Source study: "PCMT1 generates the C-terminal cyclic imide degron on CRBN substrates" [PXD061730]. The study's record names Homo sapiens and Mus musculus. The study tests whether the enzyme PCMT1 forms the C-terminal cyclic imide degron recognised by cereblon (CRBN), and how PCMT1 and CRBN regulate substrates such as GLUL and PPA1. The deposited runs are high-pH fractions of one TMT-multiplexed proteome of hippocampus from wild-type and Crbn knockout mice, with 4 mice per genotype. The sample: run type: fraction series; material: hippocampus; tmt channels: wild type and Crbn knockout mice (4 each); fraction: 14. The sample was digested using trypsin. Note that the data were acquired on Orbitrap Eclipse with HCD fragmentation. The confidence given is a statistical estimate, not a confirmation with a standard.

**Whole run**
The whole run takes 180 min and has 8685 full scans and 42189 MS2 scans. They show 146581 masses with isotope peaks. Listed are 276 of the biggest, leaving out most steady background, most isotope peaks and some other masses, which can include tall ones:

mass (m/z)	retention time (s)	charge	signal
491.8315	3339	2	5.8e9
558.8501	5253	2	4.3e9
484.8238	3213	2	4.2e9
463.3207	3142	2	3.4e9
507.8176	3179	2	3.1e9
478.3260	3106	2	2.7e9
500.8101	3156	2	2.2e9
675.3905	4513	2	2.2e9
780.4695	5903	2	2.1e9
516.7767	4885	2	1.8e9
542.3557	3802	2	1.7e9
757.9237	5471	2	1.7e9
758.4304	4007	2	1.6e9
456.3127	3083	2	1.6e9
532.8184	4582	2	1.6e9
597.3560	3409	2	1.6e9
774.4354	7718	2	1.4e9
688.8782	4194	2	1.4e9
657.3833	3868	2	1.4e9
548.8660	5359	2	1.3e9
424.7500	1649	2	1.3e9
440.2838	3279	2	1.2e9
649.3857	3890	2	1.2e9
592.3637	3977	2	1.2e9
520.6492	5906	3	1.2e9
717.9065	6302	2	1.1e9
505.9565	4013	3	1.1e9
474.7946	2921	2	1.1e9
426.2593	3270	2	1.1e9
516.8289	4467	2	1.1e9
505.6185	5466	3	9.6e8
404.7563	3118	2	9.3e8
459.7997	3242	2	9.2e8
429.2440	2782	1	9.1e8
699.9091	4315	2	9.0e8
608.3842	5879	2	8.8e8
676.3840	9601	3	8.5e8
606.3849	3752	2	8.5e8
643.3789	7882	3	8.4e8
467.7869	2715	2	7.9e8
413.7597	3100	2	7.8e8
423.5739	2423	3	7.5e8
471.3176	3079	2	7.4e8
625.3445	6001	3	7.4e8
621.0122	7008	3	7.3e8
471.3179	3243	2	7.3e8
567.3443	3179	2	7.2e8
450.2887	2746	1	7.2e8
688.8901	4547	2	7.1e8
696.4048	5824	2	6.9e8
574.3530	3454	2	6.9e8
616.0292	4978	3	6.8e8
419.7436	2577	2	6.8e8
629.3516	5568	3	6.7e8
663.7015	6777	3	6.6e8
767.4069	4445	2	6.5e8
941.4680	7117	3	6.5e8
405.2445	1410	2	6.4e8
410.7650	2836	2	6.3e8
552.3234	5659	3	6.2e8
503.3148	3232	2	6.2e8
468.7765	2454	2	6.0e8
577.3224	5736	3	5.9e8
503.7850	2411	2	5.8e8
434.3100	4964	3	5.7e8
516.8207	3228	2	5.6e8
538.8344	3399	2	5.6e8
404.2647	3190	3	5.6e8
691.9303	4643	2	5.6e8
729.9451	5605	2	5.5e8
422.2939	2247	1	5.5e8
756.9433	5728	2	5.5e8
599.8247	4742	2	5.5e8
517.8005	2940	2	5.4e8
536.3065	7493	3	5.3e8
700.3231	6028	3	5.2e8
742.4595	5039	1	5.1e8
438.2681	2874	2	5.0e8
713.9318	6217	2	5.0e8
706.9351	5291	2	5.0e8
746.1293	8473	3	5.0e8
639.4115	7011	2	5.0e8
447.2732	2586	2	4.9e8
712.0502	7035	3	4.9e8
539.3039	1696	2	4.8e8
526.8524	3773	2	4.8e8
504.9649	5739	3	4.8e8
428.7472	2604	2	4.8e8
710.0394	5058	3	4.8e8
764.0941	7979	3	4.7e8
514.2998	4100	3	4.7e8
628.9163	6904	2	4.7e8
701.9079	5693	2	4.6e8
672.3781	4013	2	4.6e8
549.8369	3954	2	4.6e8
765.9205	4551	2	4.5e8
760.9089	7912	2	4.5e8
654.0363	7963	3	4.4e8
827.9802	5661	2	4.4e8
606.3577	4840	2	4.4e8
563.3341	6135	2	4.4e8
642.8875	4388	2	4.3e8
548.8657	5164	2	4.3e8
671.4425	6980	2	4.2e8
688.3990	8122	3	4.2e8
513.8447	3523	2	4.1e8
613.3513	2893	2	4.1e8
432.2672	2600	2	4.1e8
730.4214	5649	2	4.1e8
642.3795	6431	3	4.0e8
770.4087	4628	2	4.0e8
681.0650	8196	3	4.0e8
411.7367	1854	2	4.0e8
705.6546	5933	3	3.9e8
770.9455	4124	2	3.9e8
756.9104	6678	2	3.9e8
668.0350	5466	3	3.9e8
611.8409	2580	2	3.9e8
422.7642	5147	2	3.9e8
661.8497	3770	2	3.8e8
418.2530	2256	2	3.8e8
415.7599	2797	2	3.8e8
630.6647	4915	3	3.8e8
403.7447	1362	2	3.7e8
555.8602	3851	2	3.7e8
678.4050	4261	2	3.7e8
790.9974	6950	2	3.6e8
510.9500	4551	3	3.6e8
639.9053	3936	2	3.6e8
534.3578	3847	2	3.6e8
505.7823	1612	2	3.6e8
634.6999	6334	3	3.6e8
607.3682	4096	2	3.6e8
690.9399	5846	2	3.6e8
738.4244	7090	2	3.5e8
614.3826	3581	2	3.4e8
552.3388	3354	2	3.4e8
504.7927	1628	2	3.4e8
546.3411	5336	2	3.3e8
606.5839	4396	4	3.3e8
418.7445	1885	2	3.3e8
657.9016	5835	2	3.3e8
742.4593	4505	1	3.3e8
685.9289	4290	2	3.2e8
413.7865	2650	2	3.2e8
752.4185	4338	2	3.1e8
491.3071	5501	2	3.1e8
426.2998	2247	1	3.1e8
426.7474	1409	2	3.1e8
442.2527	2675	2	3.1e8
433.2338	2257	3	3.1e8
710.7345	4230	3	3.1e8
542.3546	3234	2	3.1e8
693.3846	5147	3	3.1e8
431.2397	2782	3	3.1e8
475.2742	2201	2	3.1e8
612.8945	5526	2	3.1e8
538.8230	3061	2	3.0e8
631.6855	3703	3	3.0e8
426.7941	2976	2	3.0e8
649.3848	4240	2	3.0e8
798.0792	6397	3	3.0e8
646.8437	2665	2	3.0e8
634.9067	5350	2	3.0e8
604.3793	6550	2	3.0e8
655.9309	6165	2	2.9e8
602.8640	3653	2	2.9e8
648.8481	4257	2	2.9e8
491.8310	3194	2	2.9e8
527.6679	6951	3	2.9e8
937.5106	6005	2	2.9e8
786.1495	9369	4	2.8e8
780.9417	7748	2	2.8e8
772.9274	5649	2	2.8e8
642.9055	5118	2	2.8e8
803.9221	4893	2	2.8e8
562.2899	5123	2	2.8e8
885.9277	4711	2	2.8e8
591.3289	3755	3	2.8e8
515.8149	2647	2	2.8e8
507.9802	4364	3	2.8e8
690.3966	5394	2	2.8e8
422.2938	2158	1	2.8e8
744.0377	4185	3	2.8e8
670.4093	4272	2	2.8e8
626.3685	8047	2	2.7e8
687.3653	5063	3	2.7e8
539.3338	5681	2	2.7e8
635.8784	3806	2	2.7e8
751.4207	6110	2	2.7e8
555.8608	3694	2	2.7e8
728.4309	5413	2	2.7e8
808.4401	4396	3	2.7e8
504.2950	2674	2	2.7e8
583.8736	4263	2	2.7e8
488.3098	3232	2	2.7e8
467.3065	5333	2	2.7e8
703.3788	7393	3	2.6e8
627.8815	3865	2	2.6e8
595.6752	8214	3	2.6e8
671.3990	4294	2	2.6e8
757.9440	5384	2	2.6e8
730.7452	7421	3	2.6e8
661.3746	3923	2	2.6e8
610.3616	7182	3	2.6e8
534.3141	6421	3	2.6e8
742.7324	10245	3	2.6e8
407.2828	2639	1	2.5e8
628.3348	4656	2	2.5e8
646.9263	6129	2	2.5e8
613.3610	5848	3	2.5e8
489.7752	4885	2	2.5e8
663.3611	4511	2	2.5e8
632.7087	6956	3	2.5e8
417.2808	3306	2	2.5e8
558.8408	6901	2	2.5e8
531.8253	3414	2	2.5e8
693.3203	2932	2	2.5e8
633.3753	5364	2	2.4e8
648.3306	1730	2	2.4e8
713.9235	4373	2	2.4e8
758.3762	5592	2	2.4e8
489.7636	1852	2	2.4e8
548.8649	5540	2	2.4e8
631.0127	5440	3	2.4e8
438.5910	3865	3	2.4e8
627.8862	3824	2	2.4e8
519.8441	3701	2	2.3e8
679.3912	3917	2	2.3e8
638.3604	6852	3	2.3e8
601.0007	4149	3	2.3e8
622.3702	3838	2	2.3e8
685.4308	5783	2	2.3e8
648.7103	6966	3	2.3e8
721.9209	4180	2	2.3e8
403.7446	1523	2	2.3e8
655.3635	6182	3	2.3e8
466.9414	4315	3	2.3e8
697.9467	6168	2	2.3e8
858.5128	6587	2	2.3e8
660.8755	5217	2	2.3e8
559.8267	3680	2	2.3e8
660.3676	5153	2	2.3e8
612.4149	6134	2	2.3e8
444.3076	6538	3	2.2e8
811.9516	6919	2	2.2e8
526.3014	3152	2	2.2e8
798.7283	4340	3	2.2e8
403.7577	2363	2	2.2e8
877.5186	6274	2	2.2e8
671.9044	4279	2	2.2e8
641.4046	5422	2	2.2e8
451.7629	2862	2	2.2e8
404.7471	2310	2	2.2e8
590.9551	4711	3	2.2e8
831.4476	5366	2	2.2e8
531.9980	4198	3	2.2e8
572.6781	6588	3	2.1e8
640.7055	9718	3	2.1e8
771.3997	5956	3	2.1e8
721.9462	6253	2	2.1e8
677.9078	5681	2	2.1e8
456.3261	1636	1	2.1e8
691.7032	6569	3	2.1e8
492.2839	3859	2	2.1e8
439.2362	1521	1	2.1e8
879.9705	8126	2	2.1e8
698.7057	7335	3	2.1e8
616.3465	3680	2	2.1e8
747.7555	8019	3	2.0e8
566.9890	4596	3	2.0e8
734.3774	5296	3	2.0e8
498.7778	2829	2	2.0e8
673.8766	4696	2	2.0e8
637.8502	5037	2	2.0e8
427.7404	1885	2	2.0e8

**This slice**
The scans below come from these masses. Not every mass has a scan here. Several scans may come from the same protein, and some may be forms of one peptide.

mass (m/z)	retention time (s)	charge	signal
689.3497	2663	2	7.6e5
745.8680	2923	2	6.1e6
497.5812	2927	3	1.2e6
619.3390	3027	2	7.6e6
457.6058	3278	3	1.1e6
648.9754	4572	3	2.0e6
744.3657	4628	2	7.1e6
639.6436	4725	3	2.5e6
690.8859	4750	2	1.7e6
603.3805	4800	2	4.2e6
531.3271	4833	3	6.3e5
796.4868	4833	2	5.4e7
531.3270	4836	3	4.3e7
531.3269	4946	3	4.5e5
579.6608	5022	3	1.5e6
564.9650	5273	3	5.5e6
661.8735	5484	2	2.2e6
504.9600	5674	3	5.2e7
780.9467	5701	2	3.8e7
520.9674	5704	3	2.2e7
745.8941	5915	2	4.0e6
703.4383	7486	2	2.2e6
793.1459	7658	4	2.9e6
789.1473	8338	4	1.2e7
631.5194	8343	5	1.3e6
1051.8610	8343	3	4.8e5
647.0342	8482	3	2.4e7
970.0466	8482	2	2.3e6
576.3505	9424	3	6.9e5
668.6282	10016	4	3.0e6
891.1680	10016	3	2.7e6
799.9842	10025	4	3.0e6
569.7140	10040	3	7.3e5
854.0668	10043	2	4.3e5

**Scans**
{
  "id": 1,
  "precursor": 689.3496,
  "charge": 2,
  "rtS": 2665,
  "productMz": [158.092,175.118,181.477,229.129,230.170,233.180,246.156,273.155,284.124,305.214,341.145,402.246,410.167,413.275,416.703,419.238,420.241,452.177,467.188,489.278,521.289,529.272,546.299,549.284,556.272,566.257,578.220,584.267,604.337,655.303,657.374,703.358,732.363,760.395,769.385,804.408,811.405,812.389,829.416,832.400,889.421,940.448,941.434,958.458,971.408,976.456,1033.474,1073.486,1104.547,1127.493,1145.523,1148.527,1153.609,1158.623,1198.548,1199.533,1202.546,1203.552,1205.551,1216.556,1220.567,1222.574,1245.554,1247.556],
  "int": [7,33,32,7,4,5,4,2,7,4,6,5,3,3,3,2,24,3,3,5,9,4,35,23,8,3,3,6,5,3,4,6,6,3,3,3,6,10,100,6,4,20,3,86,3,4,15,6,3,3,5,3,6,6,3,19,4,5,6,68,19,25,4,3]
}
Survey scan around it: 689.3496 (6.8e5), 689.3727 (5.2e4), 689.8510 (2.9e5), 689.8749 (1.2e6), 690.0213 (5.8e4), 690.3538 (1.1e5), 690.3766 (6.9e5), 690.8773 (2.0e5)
Explained peaks: {"175.118": "y1 +R", "246.156": "y2 +A", "402.246": "y4 +GV", "489.278": "y5 +S", "546.299": "y6 +G", "732.363": "y8 +GE", "829.416": "y9 +P", "958.458": "y10 +E", "420.241": "b1 +[+304.2071]-D", "549.284": "b2 +E", "703.358": "b4 +PG", "832.400": "b5 +E", "889.421": "b6 +G", "976.456": "b7 +S", "1033.474": "b8 +G", "158.092": "y1-NH3", "229.129": "y2-NH3", "529.272": "y6-NH3", "811.405": "y9-H2O", "812.389": "y9-NH3", "940.448": "y10-H2O", "941.434": "y10-NH3", "521.289": "a2", "804.408": "a5", "284.124": "internal EPG", "341.145": "internal PGEG", "305.214": "intact tag"}
Putative peptide: [+304.2071]-DEPGEGSGVAR (99%)
From: E3 ubiquitin-protein ligase UBR5 (Ubr5, Q80TP3)

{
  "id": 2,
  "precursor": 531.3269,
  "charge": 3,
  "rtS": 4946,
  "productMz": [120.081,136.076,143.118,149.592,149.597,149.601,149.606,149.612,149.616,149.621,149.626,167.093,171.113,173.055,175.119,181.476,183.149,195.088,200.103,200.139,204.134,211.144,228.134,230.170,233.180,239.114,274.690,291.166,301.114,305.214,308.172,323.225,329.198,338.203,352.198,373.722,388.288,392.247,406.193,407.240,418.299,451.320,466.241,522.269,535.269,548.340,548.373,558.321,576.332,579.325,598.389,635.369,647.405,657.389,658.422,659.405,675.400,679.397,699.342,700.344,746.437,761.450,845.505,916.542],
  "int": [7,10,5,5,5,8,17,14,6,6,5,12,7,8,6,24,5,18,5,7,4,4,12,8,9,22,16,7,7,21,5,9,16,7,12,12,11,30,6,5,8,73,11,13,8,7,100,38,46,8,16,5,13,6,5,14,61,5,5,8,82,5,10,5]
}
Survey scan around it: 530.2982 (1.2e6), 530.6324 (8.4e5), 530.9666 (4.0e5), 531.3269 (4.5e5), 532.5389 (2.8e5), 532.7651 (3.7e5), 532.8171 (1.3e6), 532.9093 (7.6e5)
Explained peaks: {"451.320": "y1 +K[+304.2071]", "548.373": "y2 +P", "274.690": "y2^2", "392.247": "b1 +[+304.2071]-S", "576.332": "b3 +PS", "675.400": "b4 +V", "746.437": "b5 +A", "845.505": "b6 +V", "916.542": "b7 +A", "658.422": "y3-H2O", "659.405": "y3-NH3", "558.321": "b3-H2O", "657.389": "b4-H2O", "548.340": "a3", "647.405": "a4", "143.118": "internal VA-CO", "171.113": "internal VA", "200.103": "internal AQ", "305.214": "intact tag"}
Putative peptide: [+304.2071]-SPSVAVAQPK[+304.2071] (99%)
From: Electrogenic aspartate/glutamate antiporter SLC25A12, mitochondrial (Slc25a12, Q8BH59)

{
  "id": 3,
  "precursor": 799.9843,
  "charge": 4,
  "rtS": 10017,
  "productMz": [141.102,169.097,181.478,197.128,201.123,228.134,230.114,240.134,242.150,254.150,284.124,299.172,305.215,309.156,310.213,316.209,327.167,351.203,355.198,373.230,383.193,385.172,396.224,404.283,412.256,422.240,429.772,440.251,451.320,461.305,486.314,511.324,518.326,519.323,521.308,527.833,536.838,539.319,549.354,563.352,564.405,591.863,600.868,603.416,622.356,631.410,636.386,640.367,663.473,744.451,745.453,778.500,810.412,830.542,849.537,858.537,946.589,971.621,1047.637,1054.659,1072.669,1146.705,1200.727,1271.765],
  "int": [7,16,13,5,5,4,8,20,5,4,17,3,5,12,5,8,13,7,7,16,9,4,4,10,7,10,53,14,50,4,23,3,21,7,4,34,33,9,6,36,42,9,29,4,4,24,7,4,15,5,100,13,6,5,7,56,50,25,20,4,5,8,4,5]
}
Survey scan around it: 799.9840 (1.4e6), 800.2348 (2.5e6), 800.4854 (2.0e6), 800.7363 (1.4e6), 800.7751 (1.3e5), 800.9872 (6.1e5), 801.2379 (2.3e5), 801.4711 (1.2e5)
Explained peaks: {"451.320": "y1 +K[+304.2071]", "564.405": "y2 +I", "663.473": "y3 +V", "778.500": "y4 +D", "849.537": "y5 +A", "946.589": "y6 +P", "1047.637": "y7 +T", "1146.705": "y8 +V", "404.283": "b1 +[+304.2071]-V", "461.305": "b2 +G", "518.326": "b3 +G", "631.410": "b4 +I", "745.453": "b5 +N", "858.537": "b6 +L", "971.621": "b7 +L", "1072.669": "b8 +T", "1200.727": "b10 +AG", "1271.765": "b11 +A", "1054.659": "b8-H2O", "603.416": "a4", "830.542": "a6", "141.102": "internal PA-CO", "169.097": "internal PA", "197.128": "internal VP", "201.123": "internal SL", "228.134": "internal IN", "230.114": "internal TAG", "240.134": "internal PAA", "242.150": "internal GAL", "254.150": "internal GVP", "284.124": "internal PAD", "327.167": "internal PAAS", "383.193": "internal PADV", "385.172": "internal TPAD", "440.251": "internal PAASL", "539.319": "internal PAASLV", "305.215": "intact tag"}
Putative peptide: [+304.2071]-VGGINLLTAGALAGVPAASLVTPADVIK[+304.2071] (99%)
From: Electrogenic aspartate/glutamate antiporter SLC25A12, mitochondrial (Slc25a12, Q8BH59)

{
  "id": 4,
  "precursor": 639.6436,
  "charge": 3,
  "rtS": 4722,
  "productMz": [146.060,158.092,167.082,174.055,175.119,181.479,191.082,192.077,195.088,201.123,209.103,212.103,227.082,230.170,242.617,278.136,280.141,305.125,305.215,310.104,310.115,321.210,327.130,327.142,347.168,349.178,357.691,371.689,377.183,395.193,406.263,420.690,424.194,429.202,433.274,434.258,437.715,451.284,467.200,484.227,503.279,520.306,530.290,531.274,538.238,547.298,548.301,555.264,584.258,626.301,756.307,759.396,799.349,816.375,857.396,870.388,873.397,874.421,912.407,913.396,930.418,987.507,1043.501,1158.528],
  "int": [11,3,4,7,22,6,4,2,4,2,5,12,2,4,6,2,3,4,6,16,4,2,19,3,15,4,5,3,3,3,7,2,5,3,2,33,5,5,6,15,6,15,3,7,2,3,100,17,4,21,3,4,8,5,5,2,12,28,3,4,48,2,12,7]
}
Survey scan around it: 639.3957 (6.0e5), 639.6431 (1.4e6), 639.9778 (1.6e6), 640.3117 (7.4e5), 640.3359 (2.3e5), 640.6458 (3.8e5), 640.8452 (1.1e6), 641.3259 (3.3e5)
Explained peaks: {"175.119": "y1 +R", "347.168": "y3 +GD", "484.227": "y4 +H", "242.617": "y4^2", "555.264": "y5 +A", "278.136": "y5^2", "626.301": "y6 +A", "816.375": "y7 +W[+3.9949]", "873.397": "y8 +G", "930.418": "y9 +G", "1043.501": "y10 +L", "1158.528": "y11 +D", "434.258": "b1 +[+304.2071]-E", "548.301": "b2 +N", "759.396": "b4 +PN", "874.421": "b5 +D", "987.507": "b6 +L", "158.092": "y1-NH3", "467.200": "y4-NH3", "538.238": "y5-NH3", "799.349": "y7-NH3", "912.407": "y9-H2O", "913.396": "y9-NH3", "530.290": "b2-H2O", "531.274": "b2-NH3", "857.396": "b5-NH3", "406.263": "a1", "520.306": "a2", "195.088": "internal HG", "209.103": "internal AH", "212.103": "internal NP", "280.141": "internal AAH", "305.125": "internal GGW[+3.9949]", "310.115": "internal HGD", "327.130": "internal PND", "305.215": "intact tag"}
Putative peptide: [+304.2071]-ENPNDLGGW[+3.9949]AAHGDR (90%)
From: Reticulon-3 (Rtn3, Q9ES97)

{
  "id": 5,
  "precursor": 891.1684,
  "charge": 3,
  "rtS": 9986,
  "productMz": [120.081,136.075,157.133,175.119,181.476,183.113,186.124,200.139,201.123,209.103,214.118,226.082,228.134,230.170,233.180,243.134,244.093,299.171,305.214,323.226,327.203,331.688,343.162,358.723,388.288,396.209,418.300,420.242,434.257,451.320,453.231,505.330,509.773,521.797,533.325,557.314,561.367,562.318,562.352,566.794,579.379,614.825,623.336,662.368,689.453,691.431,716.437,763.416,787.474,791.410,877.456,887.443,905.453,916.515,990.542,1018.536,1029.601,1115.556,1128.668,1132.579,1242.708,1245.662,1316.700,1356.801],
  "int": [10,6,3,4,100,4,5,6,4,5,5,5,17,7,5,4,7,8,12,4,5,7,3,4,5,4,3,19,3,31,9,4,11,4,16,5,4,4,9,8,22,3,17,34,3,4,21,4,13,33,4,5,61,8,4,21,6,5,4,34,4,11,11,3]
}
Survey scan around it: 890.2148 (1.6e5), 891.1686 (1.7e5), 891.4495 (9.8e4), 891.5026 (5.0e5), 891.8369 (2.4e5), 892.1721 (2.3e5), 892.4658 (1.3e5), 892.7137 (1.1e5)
Explained peaks: {"451.320": "y1 +K[+304.2071]", "579.379": "y2 +Q", "716.437": "y3 +H", "358.723": "y3^2", "787.474": "y4 +A", "916.515": "y5 +E", "1029.601": "y6 +I", "1128.668": "y7 +V", "1242.708": "y8 +N", "420.242": "b1 +[+304.2071]-D", "533.325": "b2 +L", "662.368": "b3 +E", "791.410": "b4 +E", "905.453": "b5 +N", "1018.536": "b6 +L", "1132.579": "b7 +N", "1245.662": "b8 +I", "1316.700": "b9 +A", "561.367": "y2-H2O", "562.352": "y2-NH3", "887.443": "b5-H2O", "1115.556": "b7-NH3", "505.330": "a2", "763.416": "a4", "877.456": "a5", "990.542": "a6", "186.124": "internal NV-CO", "200.139": "internal NL-CO", "209.103": "internal AH", "214.118": "internal NV", "226.082": "internal EN-H2O", "228.134": "internal NL", "243.134": "internal LE", "244.093": "internal EN", "299.171": "internal NIA", "327.203": "internal INV", "305.214": "intact tag"}
Putative peptide: [+304.2071]-DLEENLNIAINVIEAHQK[+304.2071] (99%)
From: Ataxin-10 (Atxn10, P28658)

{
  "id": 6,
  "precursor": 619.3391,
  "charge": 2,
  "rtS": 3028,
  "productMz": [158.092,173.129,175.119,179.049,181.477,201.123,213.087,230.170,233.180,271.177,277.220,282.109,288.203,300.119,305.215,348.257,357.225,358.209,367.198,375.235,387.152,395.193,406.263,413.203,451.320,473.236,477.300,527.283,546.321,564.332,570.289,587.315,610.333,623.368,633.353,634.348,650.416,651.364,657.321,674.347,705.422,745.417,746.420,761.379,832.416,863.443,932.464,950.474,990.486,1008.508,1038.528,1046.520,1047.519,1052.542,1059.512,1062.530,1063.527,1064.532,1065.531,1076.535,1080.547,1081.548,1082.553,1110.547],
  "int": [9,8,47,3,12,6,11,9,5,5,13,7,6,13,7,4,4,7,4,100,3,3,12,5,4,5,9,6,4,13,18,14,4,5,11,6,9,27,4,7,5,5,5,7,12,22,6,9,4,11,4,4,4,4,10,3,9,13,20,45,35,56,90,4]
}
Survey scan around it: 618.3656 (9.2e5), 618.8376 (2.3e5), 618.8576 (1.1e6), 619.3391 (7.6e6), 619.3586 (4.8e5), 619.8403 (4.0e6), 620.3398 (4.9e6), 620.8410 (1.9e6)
Explained peaks: {"175.119": "y1 +R", "288.203": "y2 +L", "375.235": "y3 +S", "587.315": "y5 +PD", "674.347": "y6 +S", "761.379": "y7 +S", "832.416": "y8 +A", "406.263": "b1 +[+304.2071]-T", "477.300": "b2 +A", "564.332": "b3 +S", "651.364": "b4 +S", "863.443": "b6 +PD", "950.474": "b7 +S", "158.092": "y1-NH3", "271.177": "y2-NH3", "357.225": "y3-H2O", "358.209": "y3-NH3", "473.236": "y4-NH3", "570.289": "y5-NH3", "657.321": "y6-NH3", "546.321": "b3-H2O", "633.353": "b4-H2O", "932.464": "b7-H2O", "623.368": "a4", "610.333": "precursor-H2O^2", "173.129": "internal SL-CO", "201.123": "internal SL", "213.087": "internal PD", "282.109": "internal SPD-H2O", "300.119": "internal SPD", "387.152": "internal SSPD", "413.203": "internal PDSL", "305.215": "intact tag"}
Putative peptide: [+304.2071]-TASSPDSLR (99%)
From: Plexin-A1 (Plxna1, P70206) (or a close relative)

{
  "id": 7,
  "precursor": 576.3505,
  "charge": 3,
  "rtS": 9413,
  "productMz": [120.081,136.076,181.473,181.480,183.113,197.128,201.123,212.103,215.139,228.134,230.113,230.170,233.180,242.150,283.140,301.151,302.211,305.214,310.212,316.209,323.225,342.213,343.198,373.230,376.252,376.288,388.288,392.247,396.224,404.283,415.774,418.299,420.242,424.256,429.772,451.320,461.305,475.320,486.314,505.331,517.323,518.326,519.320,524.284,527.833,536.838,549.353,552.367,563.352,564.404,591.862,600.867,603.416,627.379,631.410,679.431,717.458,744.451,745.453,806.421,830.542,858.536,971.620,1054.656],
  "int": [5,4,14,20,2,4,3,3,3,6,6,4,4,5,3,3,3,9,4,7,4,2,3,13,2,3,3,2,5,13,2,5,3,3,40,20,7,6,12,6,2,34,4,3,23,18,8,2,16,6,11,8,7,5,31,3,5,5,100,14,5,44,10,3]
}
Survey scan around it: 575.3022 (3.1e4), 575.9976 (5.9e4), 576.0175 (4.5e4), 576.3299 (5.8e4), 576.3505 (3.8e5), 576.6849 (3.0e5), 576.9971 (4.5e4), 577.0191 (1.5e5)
Compared with scan 3, this peptide measures about 1469.88 Da lighter. Shared peaks include scan 3's b1, b2, b3, b4, b5, b6 and b7.
Explained peaks: {"215.139": "y2 +VP", "343.198": "y4 +AG", "404.283": "b1 +[+304.2071]-V", "461.305": "b2 +G", "518.326": "b3 +G", "631.410": "b4 +I", "745.453": "b5 +N", "858.536": "b6 +L", "971.620": "b7 +L", "197.128": "y2-H2O", "1054.656": "b8-H2O", "376.288": "a1", "603.416": "a4", "717.458": "a5", "830.542": "a6", "212.103": "internal TAG-H2O", "228.134": "internal GGI", "230.113": "internal TAG", "242.150": "internal GAL", "301.151": "internal TAGA", "305.214": "intact tag"}
Putative peptide: [+304.2071]-VGGINLLTAGALAGVP (99%)
From: Electrogenic aspartate/glutamate antiporter SLC25A12, mitochondrial (Slc25a12, Q8BH59)

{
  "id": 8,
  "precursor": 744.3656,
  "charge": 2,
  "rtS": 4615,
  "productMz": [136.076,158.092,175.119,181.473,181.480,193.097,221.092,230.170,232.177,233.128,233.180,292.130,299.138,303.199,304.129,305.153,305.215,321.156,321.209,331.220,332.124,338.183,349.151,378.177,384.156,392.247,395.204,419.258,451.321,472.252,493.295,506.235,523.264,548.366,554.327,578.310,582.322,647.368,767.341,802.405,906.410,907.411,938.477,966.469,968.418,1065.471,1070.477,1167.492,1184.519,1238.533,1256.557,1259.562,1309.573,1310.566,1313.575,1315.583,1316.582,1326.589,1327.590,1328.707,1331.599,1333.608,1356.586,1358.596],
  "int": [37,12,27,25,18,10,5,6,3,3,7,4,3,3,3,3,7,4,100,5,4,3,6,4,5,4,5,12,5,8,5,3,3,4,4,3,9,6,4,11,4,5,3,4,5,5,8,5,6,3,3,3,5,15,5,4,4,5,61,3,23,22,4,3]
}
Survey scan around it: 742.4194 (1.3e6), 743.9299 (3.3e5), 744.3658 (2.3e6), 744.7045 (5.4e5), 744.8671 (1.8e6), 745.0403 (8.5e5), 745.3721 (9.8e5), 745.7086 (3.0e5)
Explained peaks: {"175.119": "y1 +R", "338.183": "y2 +Y", "395.204": "y3 +G", "523.264": "y4 +Q", "906.410": "y7 +YGY", "419.258": "b1 +[+304.2071]-N", "582.322": "b2 +Y", "802.405": "b4 +YG", "158.092": "y1-NH3", "321.156": "y2-NH3", "378.177": "y3-NH3", "506.235": "y4-NH3", "554.327": "a2", "349.151": "internal GYQ", "384.156": "internal YYG", "136.076": "imm Y", "305.215": "intact tag", "907.411": "y7 iso1"}
Putative peptide: [+304.2071]-NYYGYQGYR (99%)
From: Heterogeneous nuclear ribonucleoprotein U-like protein 2 (Hnrnpul2, Q00PI9)

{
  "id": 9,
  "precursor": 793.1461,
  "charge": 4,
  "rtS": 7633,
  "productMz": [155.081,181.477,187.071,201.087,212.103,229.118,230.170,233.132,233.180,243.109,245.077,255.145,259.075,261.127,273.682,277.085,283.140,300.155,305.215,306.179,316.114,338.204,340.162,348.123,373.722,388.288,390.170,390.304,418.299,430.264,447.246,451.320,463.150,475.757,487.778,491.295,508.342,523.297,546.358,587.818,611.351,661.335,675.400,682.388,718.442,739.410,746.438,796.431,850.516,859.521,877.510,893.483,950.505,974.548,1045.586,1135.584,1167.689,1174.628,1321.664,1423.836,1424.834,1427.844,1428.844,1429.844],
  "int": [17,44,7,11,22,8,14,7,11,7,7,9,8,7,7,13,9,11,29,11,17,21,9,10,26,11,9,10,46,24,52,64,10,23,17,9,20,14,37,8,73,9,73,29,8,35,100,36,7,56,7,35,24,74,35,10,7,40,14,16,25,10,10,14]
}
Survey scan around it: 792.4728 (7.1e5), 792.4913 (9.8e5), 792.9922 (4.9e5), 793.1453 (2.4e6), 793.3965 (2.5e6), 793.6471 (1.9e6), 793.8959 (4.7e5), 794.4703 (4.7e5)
Explained peaks: {"451.320": "y1 +K[+304.2071]", "611.351": "y2 +C[+57.0215]", "306.179": "y2^2", "682.388": "y3 +A", "739.410": "y4 +G", "796.431": "y5 +G", "893.483": "y6 +P", "447.246": "y6^2", "950.505": "y7 +G", "475.757": "y7^2", "1135.584": "y10 +GGA", "418.299": "b1 +[+304.2071]-L", "546.358": "b2 +Q", "675.400": "b3 +E", "746.438": "b4 +A", "859.521": "b5 +L", "974.548": "b6 +D", "1045.586": "b7 +A", "1174.628": "b8 +E", "1321.664": "b9 +M[+15.9949]", "390.304": "a1", "718.442": "a4", "155.081": "internal GP", "187.071": "internal DA", "201.087": "internal EA", "212.103": "internal GPG", "229.118": "internal LD", "233.132": "internal M[+15.9949]L-CO", "243.109": "internal GGAG", "245.077": "internal ED", "259.075": "internal EM[+15.9949]-H2O", "261.127": "internal M[+15.9949]L", "277.085": "internal EM[+15.9949]", "283.140": "internal GAGP", "300.155": "internal ALD", "316.114": "internal DAE", "348.123": "internal AEM[+15.9949]", "390.170": "internal EM[+15.9949]L", "463.150": "internal DAEM[+15.9949]", "305.215": "intact tag"}
Putative peptide: [+304.2071]-LQEALDAEM[+15.9949]LEDEAGVGGAGPGGAC[+57.0215]K[+304.2071] (99%)
From: Heterogeneous nuclear ribonucleoprotein U-like protein 2 (Hnrnpul2, Q00PI9)

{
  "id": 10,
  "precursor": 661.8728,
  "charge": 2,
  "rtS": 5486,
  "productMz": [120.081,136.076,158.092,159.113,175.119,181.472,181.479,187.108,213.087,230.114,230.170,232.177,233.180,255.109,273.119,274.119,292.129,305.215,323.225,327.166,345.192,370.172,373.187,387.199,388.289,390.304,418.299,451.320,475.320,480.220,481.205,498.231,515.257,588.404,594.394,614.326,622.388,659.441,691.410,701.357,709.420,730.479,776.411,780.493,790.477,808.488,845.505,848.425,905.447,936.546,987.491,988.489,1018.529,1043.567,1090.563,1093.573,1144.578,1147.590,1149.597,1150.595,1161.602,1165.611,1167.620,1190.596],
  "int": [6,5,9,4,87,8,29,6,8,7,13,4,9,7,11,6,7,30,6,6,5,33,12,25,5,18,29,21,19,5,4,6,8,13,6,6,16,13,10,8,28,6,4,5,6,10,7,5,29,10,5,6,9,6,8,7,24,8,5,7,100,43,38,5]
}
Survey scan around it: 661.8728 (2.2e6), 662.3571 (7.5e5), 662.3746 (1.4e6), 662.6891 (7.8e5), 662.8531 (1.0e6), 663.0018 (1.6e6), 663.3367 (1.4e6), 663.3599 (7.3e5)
Explained peaks: {"175.119": "y1 +R", "387.199": "y3 +PD", "515.257": "y4 +Q", "614.326": "y5 +V", "701.357": "y6 +S", "848.425": "y7 +F", "905.447": "y8 +G", "418.299": "b1 +[+304.2071]-I", "475.320": "b2 +G", "622.388": "b3 +F", "709.420": "b4 +S", "808.488": "b5 +V", "936.546": "b6 +Q", "158.092": "y1-NH3", "273.119": "y2-NH3", "370.172": "y3-NH3", "498.231": "y4-NH3", "691.410": "b4-H2O", "790.477": "b5-H2O", "390.304": "a1", "594.394": "a3", "780.493": "a5", "159.113": "internal SV-CO", "187.108": "internal SV", "213.087": "internal PD", "274.119": "internal GFS-H2O", "292.129": "internal GFS", "120.081": "imm F", "305.215": "intact tag"}
Putative peptide: [+304.2071]-IGFSVQPDR (99%)
From: E3 ubiquitin-protein ligase UBR5 (Ubr5, Q80TP3)

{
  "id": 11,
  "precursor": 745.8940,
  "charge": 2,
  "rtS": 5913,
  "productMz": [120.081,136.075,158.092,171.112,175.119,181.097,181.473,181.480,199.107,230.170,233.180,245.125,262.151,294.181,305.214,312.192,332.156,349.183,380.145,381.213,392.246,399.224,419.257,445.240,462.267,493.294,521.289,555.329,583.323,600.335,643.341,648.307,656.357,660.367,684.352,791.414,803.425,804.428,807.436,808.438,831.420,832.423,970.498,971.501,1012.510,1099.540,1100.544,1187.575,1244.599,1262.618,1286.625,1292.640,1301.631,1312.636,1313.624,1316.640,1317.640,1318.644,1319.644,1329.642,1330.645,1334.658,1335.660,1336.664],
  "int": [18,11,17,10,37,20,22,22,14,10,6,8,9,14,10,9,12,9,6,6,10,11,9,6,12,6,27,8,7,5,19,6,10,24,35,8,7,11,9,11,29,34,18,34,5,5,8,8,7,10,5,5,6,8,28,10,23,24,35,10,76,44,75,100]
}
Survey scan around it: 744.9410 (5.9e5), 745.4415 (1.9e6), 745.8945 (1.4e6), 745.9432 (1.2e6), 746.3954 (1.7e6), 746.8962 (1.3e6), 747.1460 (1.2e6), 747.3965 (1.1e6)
Explained peaks: {"175.119": "y1 +R", "262.151": "y2 +S", "349.183": "y3 +S", "462.267": "y4 +L", "660.367": "y6 +PT", "807.436": "y7 +F", "970.498": "y8 +Y", "1099.540": "y9 +E", "392.246": "b1 +[+304.2071]-S", "521.289": "b2 +E", "684.352": "b3 +Y", "831.420": "b4 +F", "158.092": "y1-NH3", "245.125": "y2-NH3", "332.156": "y3-NH3", "445.240": "y4-NH3", "643.341": "y6-NH3", "493.294": "a2", "656.357": "a3", "803.425": "a4", "294.181": "internal PTL-H2O", "312.192": "internal PTL", "399.224": "internal PTLS", "120.081": "imm F", "136.075": "imm Y", "305.214": "intact tag"}
Putative peptide: [+304.2071]-SEYFPTLSSR (99%)
From: Plexin-A1 (Plxna1, P70206) (or a close relative)

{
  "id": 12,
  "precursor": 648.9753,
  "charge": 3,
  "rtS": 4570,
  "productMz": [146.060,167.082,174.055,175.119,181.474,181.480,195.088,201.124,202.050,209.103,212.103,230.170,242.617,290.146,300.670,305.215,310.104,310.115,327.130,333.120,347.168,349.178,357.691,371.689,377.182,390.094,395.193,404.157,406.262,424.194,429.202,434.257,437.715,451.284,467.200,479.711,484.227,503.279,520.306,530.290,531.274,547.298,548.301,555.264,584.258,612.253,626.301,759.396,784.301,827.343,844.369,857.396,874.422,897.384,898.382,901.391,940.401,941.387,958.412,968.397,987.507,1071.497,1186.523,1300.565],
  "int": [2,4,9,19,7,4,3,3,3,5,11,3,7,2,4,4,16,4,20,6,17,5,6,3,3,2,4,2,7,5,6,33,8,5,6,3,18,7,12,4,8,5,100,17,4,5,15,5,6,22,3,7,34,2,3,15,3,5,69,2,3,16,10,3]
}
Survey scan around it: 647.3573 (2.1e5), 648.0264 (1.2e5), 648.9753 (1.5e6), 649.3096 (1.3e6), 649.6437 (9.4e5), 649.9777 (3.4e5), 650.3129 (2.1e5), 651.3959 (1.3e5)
Against scan 4, this peptide measures about 28.00 Da heavier. Shared peaks include that scan's b5, b6, y1, y3, y4, y4^2, y5 and y6. Moved by the same mass: that scan's y7 to 844.369, y8 to 901.391, y9 to 958.412, y10 to 1071.497, y11 to 1186.523.
Explained peaks: {"175.119": "y1 +R", "290.146": "y2 +D", "347.168": "y3 +G", "484.227": "y4 +H", "242.617": "y4^2", "555.264": "y5 +A", "626.301": "y6 +A", "844.369": "y7 +W[+31.9898]", "901.391": "y8 +G", "958.412": "y9 +G", "479.711": "y9^2", "1071.497": "y10 +L", "1186.523": "y11 +D", "1300.565": "y12 +N", "434.257": "b1 +[+304.2071]-E", "548.301": "b2 +N", "759.396": "b4 +PN", "874.422": "b5 +D", "987.507": "b6 +L", "467.200": "y4-NH3", "827.343": "y7-NH3", "940.401": "y9-H2O", "941.387": "y9-NH3", "530.290": "b2-H2O", "531.274": "b2-NH3", "857.396": "b5-NH3", "406.262": "a1", "520.306": "a2", "195.088": "internal HG", "209.103": "internal AH", "212.103": "internal NP", "310.115": "internal HGD", "327.130": "internal PND", "333.120": "internal GGW[+31.9898]", "404.157": "internal GGW[+31.9898]A", "305.215": "intact tag"}
Putative peptide: [+304.2071]-ENPNDLGGW[+31.9898]AAHGDR (90%)
From: Reticulon-3 (Rtn3, Q9ES97)

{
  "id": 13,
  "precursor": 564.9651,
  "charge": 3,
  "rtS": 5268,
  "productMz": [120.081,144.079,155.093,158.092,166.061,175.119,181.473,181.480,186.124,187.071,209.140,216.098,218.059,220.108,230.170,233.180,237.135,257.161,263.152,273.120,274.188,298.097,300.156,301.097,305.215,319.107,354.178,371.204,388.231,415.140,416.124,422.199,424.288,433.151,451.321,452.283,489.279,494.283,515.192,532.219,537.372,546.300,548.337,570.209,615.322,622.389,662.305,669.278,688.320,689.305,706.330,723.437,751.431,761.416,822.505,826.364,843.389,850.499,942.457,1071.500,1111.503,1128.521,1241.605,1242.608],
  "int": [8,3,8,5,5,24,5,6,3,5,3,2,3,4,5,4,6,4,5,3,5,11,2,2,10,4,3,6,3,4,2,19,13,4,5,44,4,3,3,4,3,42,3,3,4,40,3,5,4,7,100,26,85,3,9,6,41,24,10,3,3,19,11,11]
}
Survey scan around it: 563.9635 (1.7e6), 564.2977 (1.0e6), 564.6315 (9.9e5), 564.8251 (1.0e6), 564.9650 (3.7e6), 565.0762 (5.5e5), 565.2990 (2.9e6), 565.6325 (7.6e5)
Explained peaks: {"175.119": "y1 +R", "274.188": "y2 +V", "388.231": "y3 +N", "489.279": "y4 +T", "546.300": "y5 +G", "706.330": "y6 +C[+57.0215]", "843.389": "y7 +H", "422.199": "y7^2", "942.457": "y8 +V", "1071.500": "y9 +E", "1128.521": "y10 +G", "1241.605": "y11 +L", "452.283": "b1 +[+304.2071]-F", "622.389": "b3 +LG", "751.431": "b4 +E", "850.499": "b5 +V", "494.283": "b6^2 +H", "158.092": "y1-NH3", "257.161": "y2-NH3", "371.204": "y3-NH3", "688.320": "y6-H2O", "689.305": "y6-NH3", "826.364": "y7-NH3", "1111.503": "y10-NH3", "424.288": "a1", "537.372": "a2", "723.437": "a4", "822.505": "a5", "187.071": "internal GE", "209.140": "internal VH-CO", "216.098": "internal TN", "218.059": "internal C[+57.0215]G", "237.135": "internal VH", "273.120": "internal GTN", "298.097": "internal HC[+57.0215]", "300.156": "internal LGE", "301.097": "internal C[+57.0215]GT-H2O", "319.107": "internal C[+57.0215]GT", "433.151": "internal C[+57.0215]GTN", "120.081": "imm F", "305.215": "intact tag", "1242.608": "y11 iso1"}
Putative peptide: [+304.2071]-FLGEVHC[+57.0215]GTNVR (99%)
From: Protein-arginine deiminase type-2 (Padi2, Q08642)

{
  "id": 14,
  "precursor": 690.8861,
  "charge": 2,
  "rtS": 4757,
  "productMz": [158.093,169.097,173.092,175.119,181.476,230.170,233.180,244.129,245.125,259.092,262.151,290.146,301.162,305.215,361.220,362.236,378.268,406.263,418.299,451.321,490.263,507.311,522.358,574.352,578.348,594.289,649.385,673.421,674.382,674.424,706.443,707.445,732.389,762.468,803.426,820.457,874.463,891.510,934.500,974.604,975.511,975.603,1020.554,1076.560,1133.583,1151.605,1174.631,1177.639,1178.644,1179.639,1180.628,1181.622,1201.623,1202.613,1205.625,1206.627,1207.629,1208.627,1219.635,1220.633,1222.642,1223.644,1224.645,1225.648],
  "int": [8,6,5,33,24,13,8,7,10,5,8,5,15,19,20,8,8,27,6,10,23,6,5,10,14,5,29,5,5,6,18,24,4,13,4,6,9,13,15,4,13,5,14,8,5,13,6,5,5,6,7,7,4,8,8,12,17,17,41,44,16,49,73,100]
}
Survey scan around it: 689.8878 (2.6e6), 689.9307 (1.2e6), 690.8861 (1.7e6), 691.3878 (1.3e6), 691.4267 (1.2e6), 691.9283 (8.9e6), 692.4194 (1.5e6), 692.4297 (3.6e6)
Explained peaks: {"175.119": "y1 +R", "262.151": "y2 +S", "361.220": "y3 +V", "490.263": "y4 +E", "732.389": "y6 +LE", "803.426": "y7 +A", "874.463": "y8 +A", "975.511": "y9 +T", "406.263": "b1 +[+304.2071]-T", "507.311": "b2 +T", "578.348": "b3 +A", "649.385": "b4 +A", "762.468": "b5 +L", "891.510": "b6 +E", "1020.554": "b7 +E", "158.093": "y1-NH3", "245.125": "y2-NH3", "378.268": "a1", "244.129": "internal TAA", "305.215": "intact tag"}
Putative peptide: [+304.2071]-TTAALEEVSR (99%)
From: Reticulon-3 (Rtn3, Q9ES97)

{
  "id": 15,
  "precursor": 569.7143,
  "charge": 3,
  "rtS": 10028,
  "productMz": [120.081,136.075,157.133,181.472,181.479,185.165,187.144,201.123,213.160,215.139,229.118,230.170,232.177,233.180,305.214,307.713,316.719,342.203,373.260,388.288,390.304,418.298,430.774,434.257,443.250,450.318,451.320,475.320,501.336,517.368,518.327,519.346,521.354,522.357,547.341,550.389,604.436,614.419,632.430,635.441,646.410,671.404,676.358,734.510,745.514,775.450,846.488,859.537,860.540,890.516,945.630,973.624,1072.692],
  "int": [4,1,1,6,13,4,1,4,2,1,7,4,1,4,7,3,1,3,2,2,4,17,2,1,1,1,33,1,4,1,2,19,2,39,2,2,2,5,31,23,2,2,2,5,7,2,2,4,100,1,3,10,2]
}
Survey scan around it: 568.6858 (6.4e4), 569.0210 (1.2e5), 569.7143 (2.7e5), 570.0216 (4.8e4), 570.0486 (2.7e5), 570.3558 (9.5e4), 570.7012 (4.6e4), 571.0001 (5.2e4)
Explained peaks: {"451.320": "y1 +K[+304.2071]", "522.357": "y2 +A", "635.441": "y3 +I", "734.510": "y4 +V", "418.298": "b1 +[+304.2071]-I", "519.346": "b2 +T", "632.430": "b3 +L", "745.514": "b4 +L", "860.540": "b5 +D", "973.624": "b6 +I", "1072.692": "b7 +V", "501.336": "b2-H2O", "614.419": "b3-H2O", "390.304": "a1", "604.436": "a3", "945.630": "a6", "185.165": "internal IV-CO", "187.144": "internal TL-CO", "201.123": "internal LD-CO", "213.160": "internal IV", "215.139": "internal TL", "229.118": "internal LD", "342.203": "internal LLD", "443.250": "internal TLLD", "305.214": "intact tag"}
Putative peptide: [+304.2071]-ITLLDIVIAK[+304.2071] (99%)
From: Ataxin-10 (Atxn10, P28658)

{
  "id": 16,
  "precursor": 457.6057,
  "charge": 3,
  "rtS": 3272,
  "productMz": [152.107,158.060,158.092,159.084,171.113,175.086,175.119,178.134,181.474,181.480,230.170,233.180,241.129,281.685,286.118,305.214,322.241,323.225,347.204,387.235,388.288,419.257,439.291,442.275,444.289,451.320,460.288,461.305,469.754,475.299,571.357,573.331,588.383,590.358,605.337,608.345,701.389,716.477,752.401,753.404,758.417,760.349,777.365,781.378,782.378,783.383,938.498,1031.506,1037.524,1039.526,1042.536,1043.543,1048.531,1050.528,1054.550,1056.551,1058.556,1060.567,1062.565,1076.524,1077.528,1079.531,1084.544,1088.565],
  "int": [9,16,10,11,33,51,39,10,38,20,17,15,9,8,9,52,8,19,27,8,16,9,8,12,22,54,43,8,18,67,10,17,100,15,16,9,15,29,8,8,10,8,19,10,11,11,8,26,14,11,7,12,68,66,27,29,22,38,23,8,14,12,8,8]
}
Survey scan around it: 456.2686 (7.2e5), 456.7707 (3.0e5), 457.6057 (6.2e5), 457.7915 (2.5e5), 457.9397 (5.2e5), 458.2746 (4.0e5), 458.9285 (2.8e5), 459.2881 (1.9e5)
Explained peaks: nothing assigned
Putative peptide: no peptide assigned

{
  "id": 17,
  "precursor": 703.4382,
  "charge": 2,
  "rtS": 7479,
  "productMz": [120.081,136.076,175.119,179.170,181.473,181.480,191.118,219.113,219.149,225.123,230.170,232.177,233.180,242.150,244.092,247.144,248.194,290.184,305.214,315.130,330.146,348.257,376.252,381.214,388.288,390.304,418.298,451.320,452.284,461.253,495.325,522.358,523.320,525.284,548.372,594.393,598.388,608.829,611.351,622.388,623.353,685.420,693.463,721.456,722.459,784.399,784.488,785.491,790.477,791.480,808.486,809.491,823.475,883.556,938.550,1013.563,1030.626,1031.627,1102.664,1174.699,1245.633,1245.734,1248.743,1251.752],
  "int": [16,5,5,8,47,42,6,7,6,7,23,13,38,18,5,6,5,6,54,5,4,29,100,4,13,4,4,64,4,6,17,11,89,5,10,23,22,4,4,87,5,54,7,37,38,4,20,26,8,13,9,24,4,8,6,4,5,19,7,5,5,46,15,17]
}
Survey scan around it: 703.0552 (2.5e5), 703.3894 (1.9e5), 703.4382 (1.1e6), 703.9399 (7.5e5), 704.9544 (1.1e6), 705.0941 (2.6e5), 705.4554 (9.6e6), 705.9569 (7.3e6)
Explained peaks: {"451.320": "y1 +K[+304.2071]", "598.388": "y2 +F", "685.420": "y3 +S", "784.488": "y4 +V", "883.556": "y5 +V", "1030.626": "y6 +F", "376.252": "b1 +[+304.2071]-A", "523.320": "b2 +F", "622.388": "b3 +V", "721.456": "b4 +V", "808.486": "b5 +S", "790.477": "b5-H2O", "348.257": "a1", "495.325": "a2", "594.393": "a3", "693.463": "a4", "219.149": "internal FV-CO", "247.144": "internal FV", "120.081": "imm F", "305.214": "intact tag"}
Putative peptide: [+304.2071]-AFVVSFK[+304.2071] (99%)
From: Phosphopantothenate--cysteine ligase (Ppcs, Q8VDG5)

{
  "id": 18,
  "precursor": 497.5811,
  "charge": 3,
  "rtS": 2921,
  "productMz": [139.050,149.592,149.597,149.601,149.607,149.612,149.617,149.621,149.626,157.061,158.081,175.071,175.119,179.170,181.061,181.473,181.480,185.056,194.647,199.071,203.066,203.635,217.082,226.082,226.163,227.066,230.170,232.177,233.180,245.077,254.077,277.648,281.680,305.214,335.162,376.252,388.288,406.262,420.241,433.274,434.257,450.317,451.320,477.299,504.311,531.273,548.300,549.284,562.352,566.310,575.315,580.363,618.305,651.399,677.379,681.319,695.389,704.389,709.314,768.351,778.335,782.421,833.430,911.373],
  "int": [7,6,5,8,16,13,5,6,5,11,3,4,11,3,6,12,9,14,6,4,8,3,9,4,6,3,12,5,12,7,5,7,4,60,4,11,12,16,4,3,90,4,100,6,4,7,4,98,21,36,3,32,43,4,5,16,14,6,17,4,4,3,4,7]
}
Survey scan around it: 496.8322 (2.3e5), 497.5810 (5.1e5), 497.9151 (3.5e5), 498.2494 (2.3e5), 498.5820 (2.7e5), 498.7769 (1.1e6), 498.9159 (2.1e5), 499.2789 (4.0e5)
Explained peaks: {"451.320": "y1 +K[+304.2071]", "226.163": "y1^2", "580.363": "y2 +E", "695.389": "y3 +D", "782.421": "y4 +S", "434.257": "b1 +[+304.2071]-E", "549.284": "b2 +D", "709.314": "b3 +C[+57.0215]", "911.373": "b5 +SD", "562.352": "y2-H2O", "281.680": "y2-H2O^2", "677.379": "y3-H2O", "531.273": "b2-H2O", "778.335": "b4-H2O", "406.262": "a1", "681.319": "a3", "175.071": "internal SD-CO", "185.056": "internal SD-H2O", "203.066": "internal SD", "217.082": "internal DE-CO", "227.066": "internal DE-H2O", "245.077": "internal DE", "305.214": "intact tag"}
Putative peptide: [+304.2071]-EDC[+57.0215]SDEK[+304.2071] (99%)
From: Protein-arginine deiminase type-2 (Padi2, Q08642)

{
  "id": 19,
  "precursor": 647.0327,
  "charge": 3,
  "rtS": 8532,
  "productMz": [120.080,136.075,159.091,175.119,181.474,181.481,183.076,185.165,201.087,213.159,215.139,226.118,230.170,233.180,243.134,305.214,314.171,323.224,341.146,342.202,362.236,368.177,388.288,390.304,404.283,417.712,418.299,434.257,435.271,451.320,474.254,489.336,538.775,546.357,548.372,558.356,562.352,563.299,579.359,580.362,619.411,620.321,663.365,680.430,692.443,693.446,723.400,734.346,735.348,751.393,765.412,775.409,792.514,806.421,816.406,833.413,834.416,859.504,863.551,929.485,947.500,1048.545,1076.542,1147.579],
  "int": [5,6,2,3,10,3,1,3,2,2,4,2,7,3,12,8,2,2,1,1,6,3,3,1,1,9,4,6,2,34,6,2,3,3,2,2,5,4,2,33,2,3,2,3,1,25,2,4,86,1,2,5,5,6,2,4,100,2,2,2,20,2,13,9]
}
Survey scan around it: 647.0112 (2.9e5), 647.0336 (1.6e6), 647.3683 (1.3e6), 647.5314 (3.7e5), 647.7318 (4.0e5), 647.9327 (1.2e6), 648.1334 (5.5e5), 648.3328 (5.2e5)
Explained peaks: {"451.320": "y1 +K[+304.2071]", "580.362": "y2 +E", "693.446": "y3 +L", "792.514": "y4 +V", "863.551": "y5 +A", "434.257": "b1 +[+304.2071]-E", "563.299": "b2 +E", "620.321": "b3 +G", "735.348": "b4 +D", "834.416": "b5 +V", "947.500": "b6 +L", "1076.542": "b7 +E", "1147.579": "b8 +A", "562.352": "y2-H2O", "816.406": "b5-H2O", "929.485": "b6-H2O", "806.421": "a5", "1048.545": "a7", "183.076": "internal EA-H2O", "185.165": "internal VL-CO", "201.087": "internal EA", "213.159": "internal VL", "215.139": "internal LE-CO", "243.134": "internal LE", "314.171": "internal LEA", "342.202": "internal VLE", "305.214": "intact tag"}
Putative peptide: [+304.2071]-EEGDVLEAVLEK[+304.2071] (99%)
From: Reticulon-3 (Rtn3, Q9ES97)

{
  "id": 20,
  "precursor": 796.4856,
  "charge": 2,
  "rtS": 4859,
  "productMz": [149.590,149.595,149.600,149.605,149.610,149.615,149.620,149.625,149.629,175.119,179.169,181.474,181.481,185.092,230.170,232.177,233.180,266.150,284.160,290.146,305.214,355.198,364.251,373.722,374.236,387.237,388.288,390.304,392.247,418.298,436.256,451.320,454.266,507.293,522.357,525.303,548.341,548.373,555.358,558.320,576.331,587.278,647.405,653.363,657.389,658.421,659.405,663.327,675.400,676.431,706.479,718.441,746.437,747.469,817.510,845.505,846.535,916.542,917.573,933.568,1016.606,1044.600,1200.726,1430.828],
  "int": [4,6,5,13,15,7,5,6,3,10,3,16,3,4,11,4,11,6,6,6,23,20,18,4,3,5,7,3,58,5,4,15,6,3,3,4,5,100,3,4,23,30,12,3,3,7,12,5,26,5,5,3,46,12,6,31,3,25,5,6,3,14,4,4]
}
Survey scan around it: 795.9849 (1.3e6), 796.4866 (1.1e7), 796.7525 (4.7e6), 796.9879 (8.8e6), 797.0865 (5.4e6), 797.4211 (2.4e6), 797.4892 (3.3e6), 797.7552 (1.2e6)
The same neutral mass as scan 2, in a different charge state. The peaks in common include scan 2's b1, b3, b4, b5, b6, b7, y1 and y2.
Explained peaks: {"451.320": "y1 +K[+304.2071]", "548.373": "y2 +P", "676.431": "y3 +Q", "747.469": "y4 +A", "846.535": "y5 +V", "917.573": "y6 +A", "1200.726": "y9 +PSV", "392.247": "b1 +[+304.2071]-S", "576.331": "b3 +PS", "675.400": "b4 +V", "746.437": "b5 +A", "845.505": "b6 +V", "916.542": "b7 +A", "1044.600": "b8 +Q", "658.421": "y3-H2O", "659.405": "y3-NH3", "558.320": "b3-H2O", "657.389": "b4-H2O", "364.251": "a1", "548.341": "a3", "647.405": "a4", "718.441": "a5", "817.510": "a6", "1016.606": "a8", "185.092": "internal PS", "266.150": "internal PSV-H2O", "284.160": "internal PSV", "355.198": "internal PSVA", "454.266": "internal PSVAV", "525.303": "internal PSVAVA", "305.214": "intact tag"}
Putative peptide: [+304.2071]-SPSVAVAQPK[+304.2071] (99%)
From: Electrogenic aspartate/glutamate antiporter SLC25A12, mitochondrial (Slc25a12, Q8BH59)

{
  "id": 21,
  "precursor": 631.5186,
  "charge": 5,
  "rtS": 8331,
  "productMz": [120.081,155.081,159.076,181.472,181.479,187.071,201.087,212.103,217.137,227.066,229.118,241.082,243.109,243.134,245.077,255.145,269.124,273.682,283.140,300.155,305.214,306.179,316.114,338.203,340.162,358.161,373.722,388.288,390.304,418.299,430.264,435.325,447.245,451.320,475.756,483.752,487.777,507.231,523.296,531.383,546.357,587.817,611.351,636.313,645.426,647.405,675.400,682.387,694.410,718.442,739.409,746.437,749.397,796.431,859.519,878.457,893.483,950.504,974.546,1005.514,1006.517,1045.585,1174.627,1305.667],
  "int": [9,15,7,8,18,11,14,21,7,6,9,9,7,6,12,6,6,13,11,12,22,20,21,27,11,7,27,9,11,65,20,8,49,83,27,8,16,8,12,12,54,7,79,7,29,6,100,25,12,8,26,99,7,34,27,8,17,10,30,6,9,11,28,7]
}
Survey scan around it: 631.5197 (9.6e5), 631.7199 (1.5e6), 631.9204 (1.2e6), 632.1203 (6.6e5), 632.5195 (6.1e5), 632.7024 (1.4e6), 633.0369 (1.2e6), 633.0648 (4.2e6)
Relative to scan 9, this peptide measures about 16.00 Da lighter. The peaks in common include scan 9's y2^2, y3, y4, y5, y6, y6^2, y7 and y7^2. Moved by the same mass: scan 9's b9 to 1305.667.
Explained peaks: {"451.320": "y1 +K[+304.2071]", "611.351": "y2 +C[+57.0215]", "306.179": "y2^2", "682.387": "y3 +A", "739.409": "y4 +G", "796.431": "y5 +G", "893.483": "y6 +P", "447.245": "y6^2", "950.504": "y7 +G", "475.756": "y7^2", "418.299": "b1 +[+304.2071]-L", "546.357": "b2 +Q", "675.400": "b3 +E", "746.437": "b4 +A", "859.519": "b5 +L", "974.546": "b6 +D", "1045.585": "b7 +A", "1174.627": "b8 +E", "1305.667": "b9 +M", "390.304": "a1", "647.405": "a3", "718.442": "a4", "155.081": "internal GP", "159.076": "internal DA-CO", "187.071": "internal DA", "201.087": "internal EA", "212.103": "internal GPG", "227.066": "internal ED-H2O", "229.118": "internal LD", "243.109": "internal GGAG", "243.134": "internal LE", "245.077": "internal ED", "269.124": "internal GPGG", "283.140": "internal GAGP", "300.155": "internal ALD", "316.114": "internal DAE", "358.161": "internal LED", "305.214": "intact tag"}
Putative peptide: [+304.2071]-LQEALDAEMLEDEAGVGGAGPGGAC[+57.0215]K[+304.2071] (99%)
From: Heterogeneous nuclear ribonucleoprotein U-like protein 2 (Hnrnpul2, Q00PI9)

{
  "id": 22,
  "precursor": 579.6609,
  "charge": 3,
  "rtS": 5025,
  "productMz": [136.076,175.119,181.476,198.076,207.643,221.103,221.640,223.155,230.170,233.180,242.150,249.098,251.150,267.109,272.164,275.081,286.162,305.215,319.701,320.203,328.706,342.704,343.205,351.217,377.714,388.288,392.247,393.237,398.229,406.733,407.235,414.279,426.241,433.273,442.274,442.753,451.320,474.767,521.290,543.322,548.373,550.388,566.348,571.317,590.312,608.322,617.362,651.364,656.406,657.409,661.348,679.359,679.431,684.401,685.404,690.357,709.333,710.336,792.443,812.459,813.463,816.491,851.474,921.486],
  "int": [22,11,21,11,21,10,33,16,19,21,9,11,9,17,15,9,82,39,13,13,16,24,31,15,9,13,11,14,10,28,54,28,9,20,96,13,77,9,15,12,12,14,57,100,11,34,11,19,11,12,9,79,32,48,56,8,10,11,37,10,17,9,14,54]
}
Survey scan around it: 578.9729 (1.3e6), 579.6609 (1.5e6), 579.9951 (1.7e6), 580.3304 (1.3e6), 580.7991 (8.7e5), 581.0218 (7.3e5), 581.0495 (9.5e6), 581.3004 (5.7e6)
Explained peaks: {"451.320": "y1 +K[+304.2071]", "566.348": "y2 +D", "679.431": "y3 +I", "816.491": "y4 +H", "392.247": "b1 +[+304.2071]-S", "521.290": "b2 +E", "608.322": "b3 +S", "679.359": "b4 +A", "792.443": "b5 +I", "921.486": "b6 +E", "590.312": "b3-H2O", "661.348": "b4-H2O", "651.364": "a4", "305.215": "intact tag"}
Putative peptide: [+304.2071]-SESAIEHIDK[+304.2071] (99%)
From: Tyrosine-protein phosphatase non-receptor type 12 (Ptpn12, P35831)

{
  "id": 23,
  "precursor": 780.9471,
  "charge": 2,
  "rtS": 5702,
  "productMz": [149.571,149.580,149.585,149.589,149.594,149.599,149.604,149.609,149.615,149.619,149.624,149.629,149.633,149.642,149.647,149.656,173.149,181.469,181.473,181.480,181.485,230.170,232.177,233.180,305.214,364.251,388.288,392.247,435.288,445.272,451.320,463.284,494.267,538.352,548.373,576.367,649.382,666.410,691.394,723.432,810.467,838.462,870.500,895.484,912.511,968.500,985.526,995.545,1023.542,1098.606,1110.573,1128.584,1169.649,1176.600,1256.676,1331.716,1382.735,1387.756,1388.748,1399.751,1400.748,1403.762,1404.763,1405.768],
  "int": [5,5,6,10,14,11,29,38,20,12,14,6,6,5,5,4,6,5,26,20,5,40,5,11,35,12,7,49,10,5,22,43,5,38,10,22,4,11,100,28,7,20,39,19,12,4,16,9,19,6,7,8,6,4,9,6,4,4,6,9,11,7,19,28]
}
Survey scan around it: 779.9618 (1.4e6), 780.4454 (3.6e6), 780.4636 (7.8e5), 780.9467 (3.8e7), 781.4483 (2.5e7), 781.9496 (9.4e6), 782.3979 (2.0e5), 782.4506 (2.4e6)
Explained peaks: {"451.320": "y1 +K[+304.2071]", "538.352": "y2 +S", "666.410": "y3 +Q", "723.432": "y4 +G", "870.500": "y5 +F", "985.526": "y6 +D", "1098.606": "y7 +L", "1169.649": "y8 +A", "392.247": "b1 +[+304.2071]-S", "463.284": "b2 +A", "576.367": "b3 +L", "691.394": "b4 +D", "838.462": "b5 +F", "895.484": "b6 +G", "1023.542": "b7 +Q", "1110.573": "b8 +S", "649.382": "y3-NH3", "968.500": "y6-NH3", "445.272": "b2-H2O", "364.251": "a1", "435.288": "a2", "548.373": "a3", "810.467": "a5", "995.545": "a7", "305.214": "intact tag"}
Putative peptide: [+304.2071]-SALDFGQSK[+304.2071] (99%)
From: Reticulon-3 (Rtn3, Q9ES97)

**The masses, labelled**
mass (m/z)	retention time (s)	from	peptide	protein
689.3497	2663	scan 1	[+304.2071]-DEPGEGSGVAR	Ubr5
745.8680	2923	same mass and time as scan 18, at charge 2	[+304.2071]-EDC[+57.0215]SDEK[+304.2071]	Padi2
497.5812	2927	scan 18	[+304.2071]-EDC[+57.0215]SDEK[+304.2071]	Padi2
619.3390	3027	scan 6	[+304.2071]-TASSPDSLR	Plxna1 (or a close relative)
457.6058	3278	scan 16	unknown	-
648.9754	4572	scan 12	[+304.2071]-ENPNDLGGW[+31.9898]AAHGDR	Rtn3
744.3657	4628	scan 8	[+304.2071]-NYYGYQGYR	Hnrnpul2
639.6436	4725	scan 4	[+304.2071]-ENPNDLGGW[+3.9949]AAHGDR	Rtn3
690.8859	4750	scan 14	[+304.2071]-TTAALEEVSR	Rtn3
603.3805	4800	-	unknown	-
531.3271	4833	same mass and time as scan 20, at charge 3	[+304.2071]-SPSVAVAQPK[+304.2071]	Slc25a12
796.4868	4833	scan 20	[+304.2071]-SPSVAVAQPK[+304.2071]	Slc25a12
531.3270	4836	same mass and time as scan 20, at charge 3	[+304.2071]-SPSVAVAQPK[+304.2071]	Slc25a12
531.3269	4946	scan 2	[+304.2071]-SPSVAVAQPK[+304.2071]	Slc25a12
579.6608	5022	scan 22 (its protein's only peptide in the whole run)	[+304.2071]-SESAIEHIDK[+304.2071]	Ptpn12 (rests on one peptide)
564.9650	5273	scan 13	[+304.2071]-FLGEVHC[+57.0215]GTNVR	Padi2
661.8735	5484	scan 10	[+304.2071]-IGFSVQPDR	Ubr5
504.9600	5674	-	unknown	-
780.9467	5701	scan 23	[+304.2071]-SALDFGQSK[+304.2071]	Rtn3
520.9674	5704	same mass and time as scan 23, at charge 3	[+304.2071]-SALDFGQSK[+304.2071]	Rtn3
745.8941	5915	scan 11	[+304.2071]-SEYFPTLSSR	Plxna1 (or a close relative)
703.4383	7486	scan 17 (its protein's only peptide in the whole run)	[+304.2071]-AFVVSFK[+304.2071]	Ppcs (rests on one peptide)
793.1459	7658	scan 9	[+304.2071]-LQEALDAEM[+15.9949]LEDEAGVGGAGPGGAC[+57.0215]K[+304.2071]	Hnrnpul2
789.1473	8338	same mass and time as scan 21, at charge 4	[+304.2071]-LQEALDAEMLEDEAGVGGAGPGGAC[+57.0215]K[+304.2071]	Hnrnpul2
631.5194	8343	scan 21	[+304.2071]-LQEALDAEMLEDEAGVGGAGPGGAC[+57.0215]K[+304.2071]	Hnrnpul2
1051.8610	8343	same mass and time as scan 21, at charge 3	[+304.2071]-LQEALDAEMLEDEAGVGGAGPGGAC[+57.0215]K[+304.2071]	Hnrnpul2
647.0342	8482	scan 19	[+304.2071]-EEGDVLEAVLEK[+304.2071]	Rtn3
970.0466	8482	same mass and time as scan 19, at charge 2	[+304.2071]-EEGDVLEAVLEK[+304.2071]	Rtn3
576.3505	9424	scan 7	[+304.2071]-VGGINLLTAGALAGVP	Slc25a12
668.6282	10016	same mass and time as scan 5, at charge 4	[+304.2071]-DLEENLNIAINVIEAHQK[+304.2071]	Atxn10
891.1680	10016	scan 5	[+304.2071]-DLEENLNIAINVIEAHQK[+304.2071]	Atxn10
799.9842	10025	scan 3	[+304.2071]-VGGINLLTAGALAGVPAASLVTPADVIK[+304.2071]	Slc25a12
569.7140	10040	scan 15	[+304.2071]-ITLLDIVIAK[+304.2071]	Atxn10
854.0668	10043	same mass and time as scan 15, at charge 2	[+304.2071]-ITLLDIVIAK[+304.2071]	Atxn10

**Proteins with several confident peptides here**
- Scans 1 and 10: 2 peptides of E3 ubiquitin-protein ligase UBR5 (Ubr5, Q80TP3). These scans cover residues 70-78 and 2277-2287 of its 2792 residues.
- Scans 2, 3, 7 and 20: 3 peptides of Electrogenic aspartate/glutamate antiporter SLC25A12, mitochondrial (Slc25a12, Q8BH59). These scans cover residues 516-543 and 662-671 of its 677 residues.
- Scans 4, 12, 14, 19 and 23: 4 peptides of Reticulon-3 (Rtn3, Q9ES97). These scans cover residues 199-207, 254-268, 305-314 and 617-628 of its 964 residues.
- Scans 5 and 15: 2 peptides of Ataxin-10 (Atxn10, P28658). These scans cover residues 192-209 and 244-253 of its 475 residues.
- Scans 6 and 11: 2 peptides of Plexin-A1 (Plxna1, P70206). These scans cover residues 193-202 and 1627-1635 of its 1894 residues. Each could also come from a close relative.
- Scans 8, 9 and 21: 2 peptides of Heterogeneous nuclear ribonucleoprotein U-like protein 2 (Hnrnpul2, Q00PI9). These scans cover residues 33-58 and 737-745 of its 745 residues.
- Scans 13 and 18: 2 peptides of Protein-arginine deiminase type-2 (Padi2, Q08642). These scans cover residues 173-179 and 649-660 of its 673 residues.